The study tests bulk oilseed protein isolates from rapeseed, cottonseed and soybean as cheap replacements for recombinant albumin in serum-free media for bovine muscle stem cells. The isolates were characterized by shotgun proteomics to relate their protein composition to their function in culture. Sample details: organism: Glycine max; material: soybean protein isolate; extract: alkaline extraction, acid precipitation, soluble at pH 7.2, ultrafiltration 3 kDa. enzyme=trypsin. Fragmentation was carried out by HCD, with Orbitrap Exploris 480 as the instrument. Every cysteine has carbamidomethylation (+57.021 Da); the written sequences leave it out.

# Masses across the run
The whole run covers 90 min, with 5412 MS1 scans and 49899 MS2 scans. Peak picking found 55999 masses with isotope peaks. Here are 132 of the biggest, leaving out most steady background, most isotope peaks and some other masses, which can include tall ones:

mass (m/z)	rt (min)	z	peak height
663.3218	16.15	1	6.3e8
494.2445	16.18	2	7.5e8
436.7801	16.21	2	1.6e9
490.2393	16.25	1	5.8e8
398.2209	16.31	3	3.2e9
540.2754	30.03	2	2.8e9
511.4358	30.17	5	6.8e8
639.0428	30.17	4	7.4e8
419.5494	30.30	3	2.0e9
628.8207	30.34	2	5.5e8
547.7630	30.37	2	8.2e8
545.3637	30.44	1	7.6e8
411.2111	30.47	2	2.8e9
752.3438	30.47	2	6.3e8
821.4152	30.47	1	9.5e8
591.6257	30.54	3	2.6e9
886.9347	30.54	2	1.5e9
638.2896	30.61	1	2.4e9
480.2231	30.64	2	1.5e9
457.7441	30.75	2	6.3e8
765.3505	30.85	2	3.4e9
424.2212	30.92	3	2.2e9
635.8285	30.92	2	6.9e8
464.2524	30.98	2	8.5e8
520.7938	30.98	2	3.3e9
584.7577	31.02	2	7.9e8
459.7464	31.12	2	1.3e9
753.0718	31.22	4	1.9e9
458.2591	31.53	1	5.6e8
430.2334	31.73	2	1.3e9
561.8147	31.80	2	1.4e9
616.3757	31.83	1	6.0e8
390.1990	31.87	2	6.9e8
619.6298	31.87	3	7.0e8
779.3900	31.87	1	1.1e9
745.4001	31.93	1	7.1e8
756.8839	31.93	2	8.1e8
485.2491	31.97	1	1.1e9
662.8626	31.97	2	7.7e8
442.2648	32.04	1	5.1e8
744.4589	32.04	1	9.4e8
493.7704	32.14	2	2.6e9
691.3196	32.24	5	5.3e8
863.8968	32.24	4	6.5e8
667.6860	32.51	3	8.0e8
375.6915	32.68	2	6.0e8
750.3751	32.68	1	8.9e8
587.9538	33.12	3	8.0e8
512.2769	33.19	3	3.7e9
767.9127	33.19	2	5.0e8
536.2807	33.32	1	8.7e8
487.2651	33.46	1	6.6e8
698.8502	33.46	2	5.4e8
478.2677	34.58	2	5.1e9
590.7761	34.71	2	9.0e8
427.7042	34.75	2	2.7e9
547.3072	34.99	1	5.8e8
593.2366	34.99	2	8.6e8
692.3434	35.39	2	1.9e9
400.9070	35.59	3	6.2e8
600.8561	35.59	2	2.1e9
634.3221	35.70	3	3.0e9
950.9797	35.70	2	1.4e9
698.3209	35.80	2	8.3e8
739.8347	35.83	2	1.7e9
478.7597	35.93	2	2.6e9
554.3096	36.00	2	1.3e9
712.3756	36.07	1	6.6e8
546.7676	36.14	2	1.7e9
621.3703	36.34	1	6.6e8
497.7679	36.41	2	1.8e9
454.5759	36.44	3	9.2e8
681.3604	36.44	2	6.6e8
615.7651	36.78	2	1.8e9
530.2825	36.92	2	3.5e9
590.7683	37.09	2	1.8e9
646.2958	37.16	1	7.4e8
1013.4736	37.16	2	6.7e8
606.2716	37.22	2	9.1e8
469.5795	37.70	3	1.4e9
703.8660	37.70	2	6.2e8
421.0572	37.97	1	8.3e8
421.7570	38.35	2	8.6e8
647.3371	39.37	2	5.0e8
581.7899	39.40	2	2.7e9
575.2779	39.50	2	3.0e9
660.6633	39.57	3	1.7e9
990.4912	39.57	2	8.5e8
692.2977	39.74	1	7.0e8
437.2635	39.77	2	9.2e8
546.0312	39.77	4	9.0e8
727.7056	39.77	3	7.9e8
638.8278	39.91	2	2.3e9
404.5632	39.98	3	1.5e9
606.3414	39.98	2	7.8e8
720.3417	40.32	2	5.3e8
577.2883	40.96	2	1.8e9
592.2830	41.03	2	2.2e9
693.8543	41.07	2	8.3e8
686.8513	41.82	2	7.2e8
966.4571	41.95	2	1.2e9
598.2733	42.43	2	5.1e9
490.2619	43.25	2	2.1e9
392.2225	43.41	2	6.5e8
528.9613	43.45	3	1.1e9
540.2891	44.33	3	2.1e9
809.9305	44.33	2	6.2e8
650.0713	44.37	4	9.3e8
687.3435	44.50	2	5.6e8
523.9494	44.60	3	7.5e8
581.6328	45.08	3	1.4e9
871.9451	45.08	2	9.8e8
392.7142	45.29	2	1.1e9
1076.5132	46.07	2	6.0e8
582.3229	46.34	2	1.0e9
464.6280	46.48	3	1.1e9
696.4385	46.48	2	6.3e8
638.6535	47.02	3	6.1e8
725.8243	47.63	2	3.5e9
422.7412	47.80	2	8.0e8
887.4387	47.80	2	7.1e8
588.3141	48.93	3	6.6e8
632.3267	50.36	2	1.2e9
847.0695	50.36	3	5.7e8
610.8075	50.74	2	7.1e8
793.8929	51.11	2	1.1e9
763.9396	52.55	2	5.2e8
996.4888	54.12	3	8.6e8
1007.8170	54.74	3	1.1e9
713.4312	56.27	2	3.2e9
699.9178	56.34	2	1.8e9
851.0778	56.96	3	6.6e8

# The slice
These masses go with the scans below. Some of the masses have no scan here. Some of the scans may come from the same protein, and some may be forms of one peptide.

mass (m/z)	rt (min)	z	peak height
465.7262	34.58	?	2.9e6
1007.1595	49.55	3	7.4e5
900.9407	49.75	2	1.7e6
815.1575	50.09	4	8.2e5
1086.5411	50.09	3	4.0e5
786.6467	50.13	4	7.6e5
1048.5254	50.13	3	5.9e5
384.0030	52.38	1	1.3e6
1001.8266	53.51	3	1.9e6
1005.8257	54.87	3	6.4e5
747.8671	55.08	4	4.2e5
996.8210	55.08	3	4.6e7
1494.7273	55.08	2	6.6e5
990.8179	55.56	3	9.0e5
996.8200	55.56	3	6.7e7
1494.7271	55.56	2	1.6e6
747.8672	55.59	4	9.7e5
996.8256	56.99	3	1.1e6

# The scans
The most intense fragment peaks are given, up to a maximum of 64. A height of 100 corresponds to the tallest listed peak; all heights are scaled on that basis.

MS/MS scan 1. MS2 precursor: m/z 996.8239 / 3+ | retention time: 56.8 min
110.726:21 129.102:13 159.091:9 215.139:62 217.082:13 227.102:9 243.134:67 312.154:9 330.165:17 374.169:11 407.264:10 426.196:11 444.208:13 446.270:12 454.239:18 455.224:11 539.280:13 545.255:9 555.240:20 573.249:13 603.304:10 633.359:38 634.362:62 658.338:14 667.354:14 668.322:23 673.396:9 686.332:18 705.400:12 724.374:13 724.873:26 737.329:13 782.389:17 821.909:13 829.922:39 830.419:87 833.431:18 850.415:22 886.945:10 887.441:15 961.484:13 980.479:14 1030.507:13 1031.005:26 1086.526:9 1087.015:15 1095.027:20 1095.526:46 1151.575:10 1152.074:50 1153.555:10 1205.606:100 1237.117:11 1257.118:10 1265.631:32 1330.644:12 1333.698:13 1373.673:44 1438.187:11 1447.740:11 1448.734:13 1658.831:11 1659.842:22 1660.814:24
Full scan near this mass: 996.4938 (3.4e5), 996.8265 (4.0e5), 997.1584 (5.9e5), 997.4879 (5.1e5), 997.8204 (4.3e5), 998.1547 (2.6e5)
Peptide matches:
  IESEGGLIETWNPN(+0.98)NKPFQCAGVALSR, 40%
  IESEGGLIETWNPNN(+0.98)KPFQCAGVALSR, 40%
  IESEGGLIETWN(+0.98)PNNKPFQCAGVALSR, 15%
The peaks do not settle the modification site.
Protein: Glycinin G1 (GY1, P04776)
Labelled peaks under the best match: y11 = 1205.606 | y15^2 = 830.419 | b2 = 243.134 | a2 = 215.139 | y20^2 = 1152.074 | y19^2 = 1095.526 | y25^2 = 1373.673 | y23^2 = 1265.631 | y18^2 = 1031.005 | b7-H2O = 668.322 | y15 = 1659.842 | b6-H2O = 555.240 | b7 = 686.332 | y8 = 833.431 | b3 = 330.165 | y16^2 = 887.441 | y19-NH3^2 = 1087.015 | y12-H2O^2 = 658.338 | y17^2 = 980.479 | y12^2 = 667.354 | y9 = 961.484 | y13 13C = 1448.734 | y13^2 = 724.374 | internal ES = 217.082 | b6 = 573.249 | y12 = 1333.698 | y15-NH3^2 = 821.909 | y4 = 446.270 | y22^2 = 1237.117 | y13 = 1447.740 | y26^2 = 1438.187 | internal PN(+0.98)NK = 455.224 | y11^2 = 603.304 | y23-NH3^2 = 1257.118 | a6 = 545.255 | b3-H2O = 312.154 | y19-H2O^2 = 1086.526 | immonium W = 159.091 | y7 = 673.396

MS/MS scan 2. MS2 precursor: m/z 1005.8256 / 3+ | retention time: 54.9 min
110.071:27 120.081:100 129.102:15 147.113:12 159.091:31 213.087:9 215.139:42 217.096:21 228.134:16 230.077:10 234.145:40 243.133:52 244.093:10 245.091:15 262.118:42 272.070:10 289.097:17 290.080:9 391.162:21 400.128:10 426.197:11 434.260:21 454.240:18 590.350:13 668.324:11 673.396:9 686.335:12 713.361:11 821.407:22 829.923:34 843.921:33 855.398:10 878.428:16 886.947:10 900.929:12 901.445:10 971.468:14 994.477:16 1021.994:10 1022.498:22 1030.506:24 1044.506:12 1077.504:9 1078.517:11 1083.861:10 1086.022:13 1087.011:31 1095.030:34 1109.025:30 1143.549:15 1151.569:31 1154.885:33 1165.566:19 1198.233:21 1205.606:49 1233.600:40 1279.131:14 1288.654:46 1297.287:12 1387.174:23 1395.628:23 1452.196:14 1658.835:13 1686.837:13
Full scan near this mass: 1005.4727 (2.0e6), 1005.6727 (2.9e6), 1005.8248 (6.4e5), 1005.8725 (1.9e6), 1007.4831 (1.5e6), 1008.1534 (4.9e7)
Peptide matches:
  IESEGGLIET(+27.99)WNPNNKPFQCAGVALSR, 35%
Protein: Glycinin G1 (GY1, P04776), if the peptide is right
Labelled peaks: immonium F = 120.081 | b2 = 243.133 | y11 = 1205.606 | a2 = 215.139 | y15^2 = 829.923 | immonium W = 159.091 | y19^2 = 1109.025 | y25^2 = 1387.174 | y15-NH3^2 = 821.407 | y20^2 = 1165.566 | internal PNNK = 454.240 | internal CAG = 289.097 | internal GGL = 228.134 | y16-NH3^2 = 878.428 | y23^2 = 1279.131 | y17-NH3^2 = 971.468 | y15 = 1658.835 | y18^2 = 1044.506 | b7 = 686.335 | b7-H2O = 668.324 | y16^2 = 886.947 | internal EGG = 244.093 | y7 = 673.396

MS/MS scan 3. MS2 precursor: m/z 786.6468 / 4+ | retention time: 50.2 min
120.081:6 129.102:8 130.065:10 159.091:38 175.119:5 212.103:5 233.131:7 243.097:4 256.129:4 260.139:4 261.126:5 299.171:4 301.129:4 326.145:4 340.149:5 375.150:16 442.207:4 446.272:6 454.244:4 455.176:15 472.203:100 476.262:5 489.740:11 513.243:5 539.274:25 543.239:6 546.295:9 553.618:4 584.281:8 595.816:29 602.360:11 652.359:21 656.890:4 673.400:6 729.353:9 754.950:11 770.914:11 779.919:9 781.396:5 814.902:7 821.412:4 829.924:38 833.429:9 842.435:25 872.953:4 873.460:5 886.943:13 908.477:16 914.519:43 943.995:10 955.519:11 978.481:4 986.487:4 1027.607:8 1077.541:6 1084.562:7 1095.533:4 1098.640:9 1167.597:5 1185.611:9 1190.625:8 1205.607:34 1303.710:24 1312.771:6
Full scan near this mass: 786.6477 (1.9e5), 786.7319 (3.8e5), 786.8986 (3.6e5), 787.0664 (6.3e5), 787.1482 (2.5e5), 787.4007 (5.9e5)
Peptide matches:
  RIESEGGLIETWNPNNKPFQCAGVALSR, 99%
Protein: Glycinin G1 (GY1, P04776)
Labelled peaks: immonium W = 159.091 | y15^2 = 829.924 | y11 = 1205.607 | b8 = 842.435 | y16^2 = 886.943 | y6 = 602.360 | b9 = 955.519 | b7 = 729.353 | b11 = 1185.611 | y8 = 833.429 | b10 = 1084.562 | y7 = 673.400 | y4 = 446.272 | immonium F = 120.081 | y1 = 175.119 | y14^2 = 781.396 | b11-H2O = 1167.597 | y15^3 = 553.618 | y15-NH3^2 = 821.412 | internal PNNK = 454.244 | internal AGVA = 299.171 | internal NPN = 326.145

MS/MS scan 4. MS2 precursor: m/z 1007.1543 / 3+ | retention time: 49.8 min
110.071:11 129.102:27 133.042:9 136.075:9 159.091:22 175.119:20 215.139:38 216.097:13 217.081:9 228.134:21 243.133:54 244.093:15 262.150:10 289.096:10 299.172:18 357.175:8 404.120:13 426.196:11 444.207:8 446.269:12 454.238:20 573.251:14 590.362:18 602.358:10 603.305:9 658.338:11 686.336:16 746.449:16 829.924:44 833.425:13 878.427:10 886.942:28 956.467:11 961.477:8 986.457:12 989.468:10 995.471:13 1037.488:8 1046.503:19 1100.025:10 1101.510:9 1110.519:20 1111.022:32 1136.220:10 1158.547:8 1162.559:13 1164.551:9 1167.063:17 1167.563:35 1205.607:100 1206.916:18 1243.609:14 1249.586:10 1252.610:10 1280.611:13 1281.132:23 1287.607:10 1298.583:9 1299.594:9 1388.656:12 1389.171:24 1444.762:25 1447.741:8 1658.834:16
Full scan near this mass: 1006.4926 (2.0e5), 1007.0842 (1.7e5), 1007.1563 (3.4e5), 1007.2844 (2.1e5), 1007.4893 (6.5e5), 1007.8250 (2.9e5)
Against scan 3, the neutral mass is about 124.12 Da lighter. Shared peaks include scan 3's y1, y4, y6, y8, y11, y15^2 and y16^2.
Peptide matches:
  IESEGGLIETW(+31.99)NPNNKPFQCAGVALSR, 85%
Protein: Glycinin G1 (GY1, P04776)
Labelled peaks: y11 = 1205.607 | b2 = 243.133 | y15^2 = 829.924 | a2 = 215.139 | y20^2 = 1167.563 | y19^2 = 1111.022 | y16^2 = 886.942 | y25^2 = 1389.171 | y23^2 = 1281.132 | immonium W = 159.091 | internal GGL = 228.134 | y1 = 175.119 | internal PNNK = 454.238 | y18^2 = 1046.503 | internal AGVA = 299.172 | b7 = 686.336 | y15 = 1658.834 | internal EGG = 244.093 | b6 = 573.251 | y22-H2O^2 = 1243.609 | y8 = 833.425 | y4 = 446.269 | y12-H2O^2 = 658.338 | b17^2 = 956.467 | y2 = 262.150 | b23^2 = 1287.607 | y6 = 602.358 | internal QC = 289.096 | y16-NH3^2 = 878.427 | y22^2 = 1252.610 | immonium C(cam) = 133.042 | internal ES = 217.081 | y11^2 = 603.305 | y9 = 961.477 | y20-H2O^2 = 1158.547 | y13 = 1447.741 | y18-H2O^2 = 1037.488 | internal EGGL = 357.175

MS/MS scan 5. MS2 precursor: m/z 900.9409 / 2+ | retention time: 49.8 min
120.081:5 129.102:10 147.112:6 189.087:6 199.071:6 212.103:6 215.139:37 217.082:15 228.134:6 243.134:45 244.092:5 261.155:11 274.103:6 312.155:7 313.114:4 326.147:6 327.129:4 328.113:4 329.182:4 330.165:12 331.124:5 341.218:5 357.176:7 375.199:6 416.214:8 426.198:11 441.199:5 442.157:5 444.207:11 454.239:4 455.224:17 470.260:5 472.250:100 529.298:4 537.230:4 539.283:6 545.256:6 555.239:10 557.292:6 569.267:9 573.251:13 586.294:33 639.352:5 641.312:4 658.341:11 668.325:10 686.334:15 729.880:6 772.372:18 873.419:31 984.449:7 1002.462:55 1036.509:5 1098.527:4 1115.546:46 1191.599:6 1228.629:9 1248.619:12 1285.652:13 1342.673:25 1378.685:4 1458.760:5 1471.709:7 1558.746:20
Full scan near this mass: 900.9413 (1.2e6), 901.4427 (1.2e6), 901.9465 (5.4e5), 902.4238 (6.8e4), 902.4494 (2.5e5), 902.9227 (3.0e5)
Against scan 4, this peptide measures about 1218.57 Da lighter. Recurring here: scan 4's b2, b6 and b7.
Peptide matches:
  IESEGGLIETWNPNNK, 99%
Protein: Glycinin G1 (GY1, P04776)
Labelled peaks: y4 = 472.250 | y8 = 1002.462 | y9 = 1115.546 | b2 = 243.134 | a2 = 215.139 | y5 = 586.294 | y7 = 873.419 | y12 = 1342.673 | y14 = 1558.746 | y6 = 772.372 | y4-NH3 = 455.224 | internal ES = 217.082 | b7 = 686.334 | b6 = 573.251 | y11 = 1285.652 | b3 = 330.165 | y2 = 261.155 | a7 = 658.341 | b7-H2O = 668.325 | b6-H2O = 555.239 | y1-H2O = 129.102 | y5-NH3 = 569.267 | y10 = 1228.629 | b3-H2O = 312.155 | y13 = 1471.709 | internal EGGL = 357.176 | y8-H2O = 984.449 | internal SEG = 274.103 | internal NPN = 326.147 | y3 = 375.199 | internal GGL = 228.134 | a6 = 545.256 | y1 = 147.112 | internal ES-H2O = 199.071 | internal NP = 212.103 | internal ES-CO = 189.087 | internal SEGG = 331.124 | b4-H2O = 441.199 | internal GGLI = 341.218 | internal EGG = 244.092 | y4-H2O = 454.239 | y9-NH3 = 1098.527

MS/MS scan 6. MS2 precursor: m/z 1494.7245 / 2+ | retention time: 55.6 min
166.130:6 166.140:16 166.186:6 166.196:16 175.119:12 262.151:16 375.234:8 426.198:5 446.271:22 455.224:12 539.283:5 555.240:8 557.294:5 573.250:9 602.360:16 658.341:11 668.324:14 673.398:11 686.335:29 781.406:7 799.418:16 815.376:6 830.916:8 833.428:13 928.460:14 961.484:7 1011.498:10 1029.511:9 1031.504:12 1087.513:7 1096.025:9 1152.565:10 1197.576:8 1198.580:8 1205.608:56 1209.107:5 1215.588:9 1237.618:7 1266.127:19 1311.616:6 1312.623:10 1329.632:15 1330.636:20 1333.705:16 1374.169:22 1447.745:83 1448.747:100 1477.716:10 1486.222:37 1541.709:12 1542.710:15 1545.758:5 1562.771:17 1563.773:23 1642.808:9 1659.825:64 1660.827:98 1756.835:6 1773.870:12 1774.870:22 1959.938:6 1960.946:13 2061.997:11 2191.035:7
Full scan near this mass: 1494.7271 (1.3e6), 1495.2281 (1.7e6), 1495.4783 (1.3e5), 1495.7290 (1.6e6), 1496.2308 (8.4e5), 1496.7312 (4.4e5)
Against scan 4, this peptide measures about 31.01 Da lighter. Shared peaks include that scan's y1, y2, y4, y6, y8, y9, y11 and y13.
Peptide matches:
  IESEGGLIETWNPN(+0.98)NKPFQCAGVALSR, 95%
Protein: Glycinin G1 (GY1, P04776)
Labelled peaks: y13 13C = 1448.747 | y15 13C = 1660.827 | y13 = 1447.745 | y15 = 1659.825 | y11 = 1205.608 | parent-NH3^2 = 1486.222 | b7 = 686.335 | y14 13C = 1563.773 | y4 = 446.271 | y16 13C = 1774.870 | b12 13C = 1330.636 | y14 = 1562.771 | y6 = 602.360 | y2 = 262.151 | b8 = 799.418 | y12 = 1333.705 | b14 13C = 1542.710 | b12 = 1329.632 | b7-H2O = 668.324 | b9 = 928.460 | y17 13C = 1960.946 | y8 = 833.428 | internal PN(+0.98)NK = 455.224 | b14 = 1541.709 | y1 = 175.119 | y16 = 1773.870 | a7 = 658.341 | y7 = 673.398 | b12-H2O 13C = 1312.623 | b10-H2O = 1011.498 | b10 = 1029.511 | y15-NH3 = 1642.808 | b6 = 573.250 | b11 = 1215.588 | b6-H2O = 555.240 | b11-H2O 13C = 1198.580 | y3 = 375.234 | b11-H2O = 1197.576 | y9 = 961.484 | b8-H2O = 781.406 | b12-H2O = 1311.616 | y17 = 1959.938 | y16-NH3 = 1756.835 | y14-NH3 = 1545.758

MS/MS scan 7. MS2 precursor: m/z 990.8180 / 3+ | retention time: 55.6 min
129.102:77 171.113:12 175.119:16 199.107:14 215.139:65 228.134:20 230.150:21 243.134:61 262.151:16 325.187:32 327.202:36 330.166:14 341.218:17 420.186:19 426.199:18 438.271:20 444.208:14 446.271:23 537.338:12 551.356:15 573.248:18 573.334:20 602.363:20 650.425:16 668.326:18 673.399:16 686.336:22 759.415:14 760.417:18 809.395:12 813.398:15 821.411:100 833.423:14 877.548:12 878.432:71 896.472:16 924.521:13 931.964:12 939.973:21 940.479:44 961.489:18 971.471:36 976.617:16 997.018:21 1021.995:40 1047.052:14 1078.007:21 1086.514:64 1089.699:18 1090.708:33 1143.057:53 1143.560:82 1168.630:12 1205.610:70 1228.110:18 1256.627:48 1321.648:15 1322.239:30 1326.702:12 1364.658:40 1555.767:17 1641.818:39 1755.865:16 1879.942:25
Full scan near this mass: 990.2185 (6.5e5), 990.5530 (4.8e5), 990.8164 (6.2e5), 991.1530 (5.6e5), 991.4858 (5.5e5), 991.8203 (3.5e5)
Peptide matches:
  IESEGGLIETWNPN(-17.03)NKPFQCAGVALSR, 35%
  IESEGGLIETWNPNN(-17.03)KPFQCAGVALSR, 35%
The peaks do not settle the modification site.
Protein: Glycinin G1 (GY1, P04776), if the peptide is right
Labelled peaks under the best match: y15^2 = 821.411 | y20^2 13C = 1143.560 | y16^2 = 878.432 | y11 = 1205.610 | a2 = 215.139 | y19^2 = 1086.514 | b2 = 243.134 | y20^2 = 1143.057 | y23^2 = 1256.627 | y25^2 = 1364.658 | y18^2 = 1021.995 | y15 = 1641.818 | y17^2 = 971.471 | y4 = 446.271 | b7 = 686.336 | y19-NH3^2 = 1078.007 | y6 = 602.363 | internal GGL = 228.134 | y9 = 961.489 | y22^2 = 1228.110 | b7-H2O = 668.326 | b6 = 573.248 | internal GGLI = 341.218 | y7 = 673.399 | y2 = 262.151 | y16 = 1755.865 | y1 = 175.119 | y8 = 833.423 | b3 = 330.166 | internal GL = 171.113

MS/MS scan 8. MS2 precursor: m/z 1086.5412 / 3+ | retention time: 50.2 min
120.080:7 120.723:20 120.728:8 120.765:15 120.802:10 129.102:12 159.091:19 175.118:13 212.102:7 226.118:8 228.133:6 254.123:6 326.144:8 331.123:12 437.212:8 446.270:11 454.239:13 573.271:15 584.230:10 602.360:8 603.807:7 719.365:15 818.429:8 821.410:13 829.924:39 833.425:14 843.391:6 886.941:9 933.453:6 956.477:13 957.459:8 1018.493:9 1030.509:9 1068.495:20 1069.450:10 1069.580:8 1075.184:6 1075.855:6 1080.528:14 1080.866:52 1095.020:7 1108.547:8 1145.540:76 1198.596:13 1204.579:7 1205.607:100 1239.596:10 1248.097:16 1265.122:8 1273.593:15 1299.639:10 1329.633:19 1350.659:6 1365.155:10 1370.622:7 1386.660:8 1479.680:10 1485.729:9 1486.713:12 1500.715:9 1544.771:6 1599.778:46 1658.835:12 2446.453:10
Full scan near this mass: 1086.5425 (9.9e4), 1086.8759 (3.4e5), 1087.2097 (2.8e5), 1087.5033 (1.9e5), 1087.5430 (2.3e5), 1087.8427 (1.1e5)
Compared with scan 3, the neutral mass is about 114.04 Da heavier. The peaks in common include scan 3's y1, y4, y6, y8, y11, y15^2 and y16^2. Moved by the same mass: scan 3's b7 to 843.391 (b8 here), b8 to 956.477 (b9 here), b9 to 1069.580 (b10 here), b10 to 1198.596 (b11 here), b11 to 1299.639 (b12 here).
Peptide matches:
  NRIESEGGLIETWNPNNKPFQCAGVALSR, 99%
Protein: Glycinin G1 (GY1, P04776)
Labelled peaks: y11 = 1205.607 | parent-NH3^3 = 1080.866 | b14 = 1599.778 | y15^2 = 829.924 | y24^2 = 1329.633 | immonium W = 159.091 | y8 = 833.425 | parent-H2O^3 = 1080.528 | y15-NH3^2 = 821.410 | b9 = 956.477 | y1 = 175.118 | b11 = 1198.596 | internal PNNK = 454.239 | internal SEGG = 331.123 | y15 = 1658.835 | y4 = 446.270 | b12 = 1299.639 | y18^2 = 1030.509 | b13 = 1485.729 | b18-NH3^2 = 1018.493 | y16^2 = 886.941 | internal NPN = 326.144 | b10 = 1069.580 | y23^2 = 1265.122 | y10 = 1108.547 | y6 = 602.360 | b21-NH3^2 = 1204.579 | immonium F = 120.080 | internal NP = 212.102 | y19^2 = 1095.020 | b8 = 843.391 | b2-NH3 = 254.123 | internal GGL = 228.133 | y14-NH3 = 1544.771

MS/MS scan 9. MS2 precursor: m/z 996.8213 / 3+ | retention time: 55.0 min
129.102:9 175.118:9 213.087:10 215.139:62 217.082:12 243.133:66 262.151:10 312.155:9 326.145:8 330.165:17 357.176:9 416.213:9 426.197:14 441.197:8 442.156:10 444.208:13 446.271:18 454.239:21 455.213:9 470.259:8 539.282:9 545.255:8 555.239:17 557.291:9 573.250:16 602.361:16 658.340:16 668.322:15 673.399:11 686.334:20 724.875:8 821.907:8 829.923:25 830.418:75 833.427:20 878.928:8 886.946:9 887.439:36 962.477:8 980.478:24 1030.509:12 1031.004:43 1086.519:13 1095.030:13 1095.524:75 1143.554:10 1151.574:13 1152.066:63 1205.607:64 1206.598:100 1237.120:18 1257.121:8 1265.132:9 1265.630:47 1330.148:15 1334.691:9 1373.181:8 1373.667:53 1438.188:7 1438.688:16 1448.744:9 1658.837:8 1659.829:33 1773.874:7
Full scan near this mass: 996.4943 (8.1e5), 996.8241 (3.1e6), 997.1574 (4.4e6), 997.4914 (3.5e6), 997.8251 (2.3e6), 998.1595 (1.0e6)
The same neutral mass as scan 6, in a different charge state. A modification may sit on another residue here, which would move the fragments between the two sites. The peaks in common include that scan's y1, y2, y4, y6, y7, y8, y15 and y16.
Peptide matches:
  IESEGGLIETWNPNNKPFQ(+0.98)CAGVALSR, 98%
Protein: Glycinin G1 (GY1, P04776)
Labelled peaks: y11 = 1206.598 | y19^2 = 1095.524 | y15^2 = 830.418 | b2 = 243.133 | y20^2 = 1152.066 | a2 = 215.139 | y25^2 = 1373.667 | y23^2 = 1265.630 | y18^2 = 1031.004 | y16^2 = 887.439 | y15 = 1659.829 | y17^2 = 980.478 | internal PNNK = 454.239 | y8 = 833.427 | b7 = 686.334 | y22^2 = 1237.120 | y4 = 446.271 | b3 = 330.165 | b6-H2O = 555.239 | b6 = 573.250 | a7 = 658.340 | y26^2 13C = 1438.688 | y6 = 602.361 | b7-H2O = 668.322 | y24^2 = 1330.148 | y19-H2O^2 = 1086.519 | internal ES = 217.082 | y7 = 673.399 | y2 = 262.151 | y20-NH3^2 = 1143.554 | y12 = 1334.691 | internal EGGL = 357.176 | b3-H2O = 312.155 | y13 = 1448.744 | y1 = 175.118 | internal NPN = 326.145 | y16-NH3^2 = 878.928 | y15-NH3^2 = 821.907 | y13^2 = 724.875 | y23-NH3^2 = 1257.121 | b4-H2O = 441.197 | y9 = 962.477 | a6 = 545.255 | y16 = 1773.874 | y26^2 = 1438.188

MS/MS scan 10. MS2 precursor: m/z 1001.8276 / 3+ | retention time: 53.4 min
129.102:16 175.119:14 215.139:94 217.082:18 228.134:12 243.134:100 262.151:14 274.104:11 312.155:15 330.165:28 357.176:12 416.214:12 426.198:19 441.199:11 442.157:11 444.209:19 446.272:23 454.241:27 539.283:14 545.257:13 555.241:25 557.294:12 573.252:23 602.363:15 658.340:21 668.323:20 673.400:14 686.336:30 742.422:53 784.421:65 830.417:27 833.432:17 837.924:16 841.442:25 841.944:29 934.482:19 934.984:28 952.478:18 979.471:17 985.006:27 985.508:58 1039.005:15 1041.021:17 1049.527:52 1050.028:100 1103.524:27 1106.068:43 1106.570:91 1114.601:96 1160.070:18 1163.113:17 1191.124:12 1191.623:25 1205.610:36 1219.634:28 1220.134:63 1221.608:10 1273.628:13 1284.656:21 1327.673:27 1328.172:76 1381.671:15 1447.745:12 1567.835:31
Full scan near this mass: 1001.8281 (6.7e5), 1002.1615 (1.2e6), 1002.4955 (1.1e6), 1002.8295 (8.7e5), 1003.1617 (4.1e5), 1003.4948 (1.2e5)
Relative to scan 9, the neutral mass is about 15.02 Da heavier. Shared peaks include scan 9's b6, b7, y1, y2, y4, y6, y7 and y8. Moved by the same mass, divided by the ion's charge: that scan's y15^2 to 837.924.
Peptide matches:
  IESEGGLIETWNP(+15.99)NNKPFQCAGVALSR, 60%
  IESEGGLIETW(+15.99)NPNNKPFQCAGVALSR, 10%
The peaks do not settle the modification site.
Protein: Glycinin G1 (GY1, P04776), if the peptide is right
Labelled peaks under the best match: b2 = 243.134 | a2 = 215.139 | y11 = 1205.610 | b7 = 686.336 | b3 = 330.165 | internal NNKP = 454.241 | b6-H2O = 555.241 | y4 = 446.272 | b6 = 573.252 | a7 = 658.340 | b7-H2O = 668.323 | y8 = 833.432 | y17-NH3^2 = 979.471 | y15^2 = 837.924 | y6 = 602.363 | b3-H2O = 312.155 | y2 = 262.151 | y1 = 175.119 | y7 = 673.400 | a6 = 545.257 | internal EGGL = 357.176 | y13 = 1447.745 | internal GGL = 228.134 | b4-H2O = 441.199 | internal SEG = 274.104

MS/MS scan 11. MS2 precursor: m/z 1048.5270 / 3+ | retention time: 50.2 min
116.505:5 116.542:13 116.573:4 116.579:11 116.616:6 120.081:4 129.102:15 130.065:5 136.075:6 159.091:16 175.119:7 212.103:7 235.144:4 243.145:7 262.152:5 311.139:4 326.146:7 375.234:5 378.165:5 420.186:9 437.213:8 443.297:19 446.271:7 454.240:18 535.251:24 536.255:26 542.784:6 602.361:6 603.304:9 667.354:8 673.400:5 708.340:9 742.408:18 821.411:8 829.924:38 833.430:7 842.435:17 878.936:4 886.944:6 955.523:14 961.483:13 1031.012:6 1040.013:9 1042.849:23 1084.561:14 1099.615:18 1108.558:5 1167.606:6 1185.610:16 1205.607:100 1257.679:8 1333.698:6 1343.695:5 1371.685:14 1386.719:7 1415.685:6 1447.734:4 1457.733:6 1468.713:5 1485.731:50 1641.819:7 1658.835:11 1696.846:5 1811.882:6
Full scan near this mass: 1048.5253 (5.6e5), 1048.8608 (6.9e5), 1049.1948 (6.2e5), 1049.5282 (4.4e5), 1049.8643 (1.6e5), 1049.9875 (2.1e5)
Same neutral mass as scan 3, in a different charge state and at about the same time. The peaks in common include that scan's y1, y4, y6, y7, y8, y11, y15^2 and y16^2.
Peptide matches:
  RIESEGGLIETWNPNNKPFQCAGVALSR, 99%
Protein: Glycinin G1 (GY1, P04776)
Labelled peaks: y11 = 1205.607 | b13 = 1485.731 | y15^2 = 829.924 | parent-NH3^3 = 1042.849 | internal PNNK = 454.240 | b8 = 842.435 | immonium W = 159.091 | b11 = 1185.610 | b10 = 1084.561 | b9 = 955.523 | b12 = 1371.685 | y9 = 961.483 | y15 = 1658.835 | y11^2 = 603.304 | y12^2 = 667.354 | y15-NH3^2 = 821.411 | y8 = 833.430 | internal NK = 243.145 | y4 = 446.271 | internal NP = 212.103 | y15-NH3 = 1641.819 | internal NPN = 326.146 | y1 = 175.119 | y12 = 1333.698 | a13 = 1457.733 | b10^2 = 542.784 | y6 = 602.361 | y16^2 = 886.944 | b11-H2O = 1167.606 | b13-NH3 = 1468.713 | y7 = 673.400 | a12 = 1343.695 | y10 = 1108.558 | y2 = 262.152 | y3 = 375.234 | immonium F = 120.081 | y13 = 1447.734

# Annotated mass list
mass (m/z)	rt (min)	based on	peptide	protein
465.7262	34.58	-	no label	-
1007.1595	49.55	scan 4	IESEGGLIETW(+31.99)NPNNKPFQCAGVALSR	GY1
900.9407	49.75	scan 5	IESEGGLIETWNPNNK	GY1
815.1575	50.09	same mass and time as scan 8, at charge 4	NRIESEGGLIETWNPNNKPFQCAGVALSR	GY1
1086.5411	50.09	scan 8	NRIESEGGLIETWNPNNKPFQCAGVALSR	GY1
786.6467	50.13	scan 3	RIESEGGLIETWNPNNKPFQCAGVALSR	GY1
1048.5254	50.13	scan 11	RIESEGGLIETWNPNNKPFQCAGVALSR	GY1
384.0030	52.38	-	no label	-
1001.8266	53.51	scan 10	IESEGGLIETWNP(+15.99)NNKPFQCAGVALSR (uncertain)	GY1, if the peptide is right
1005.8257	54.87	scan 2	IESEGGLIET(+27.99)WNPNNKPFQCAGVALSR (only a guess)	GY1, if the peptide is right
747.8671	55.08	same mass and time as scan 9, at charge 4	IESEGGLIETWNPNNKPFQ(+0.98)CAGVALSR	GY1
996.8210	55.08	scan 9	IESEGGLIETWNPNNKPFQ(+0.98)CAGVALSR	GY1
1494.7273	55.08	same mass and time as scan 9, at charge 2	IESEGGLIETWNPNNKPFQ(+0.98)CAGVALSR	GY1
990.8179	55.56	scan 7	IESEGGLIETWNPN(-17.03)NKPFQCAGVALSR (only a guess)	GY1, if the peptide is right
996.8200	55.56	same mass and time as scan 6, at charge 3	IESEGGLIETWNPN(+0.98)NKPFQCAGVALSR	GY1
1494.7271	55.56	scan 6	IESEGGLIETWNPN(+0.98)NKPFQCAGVALSR	GY1
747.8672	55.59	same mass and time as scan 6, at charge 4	IESEGGLIETWNPN(+0.98)NKPFQCAGVALSR	GY1
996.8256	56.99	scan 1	IESEGGLIETWNPN(+0.98)NKPFQCAGVALSR (site uncertain)	GY1

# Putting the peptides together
- Scans 1, 3, 4, 5, 6, 8, 9 and 11: 4 peptides of Glycinin G1 (GY1, P04776). These scans cover residues 43-71 of its 495 residues. Scans 2, 7 and 10 may belong here too.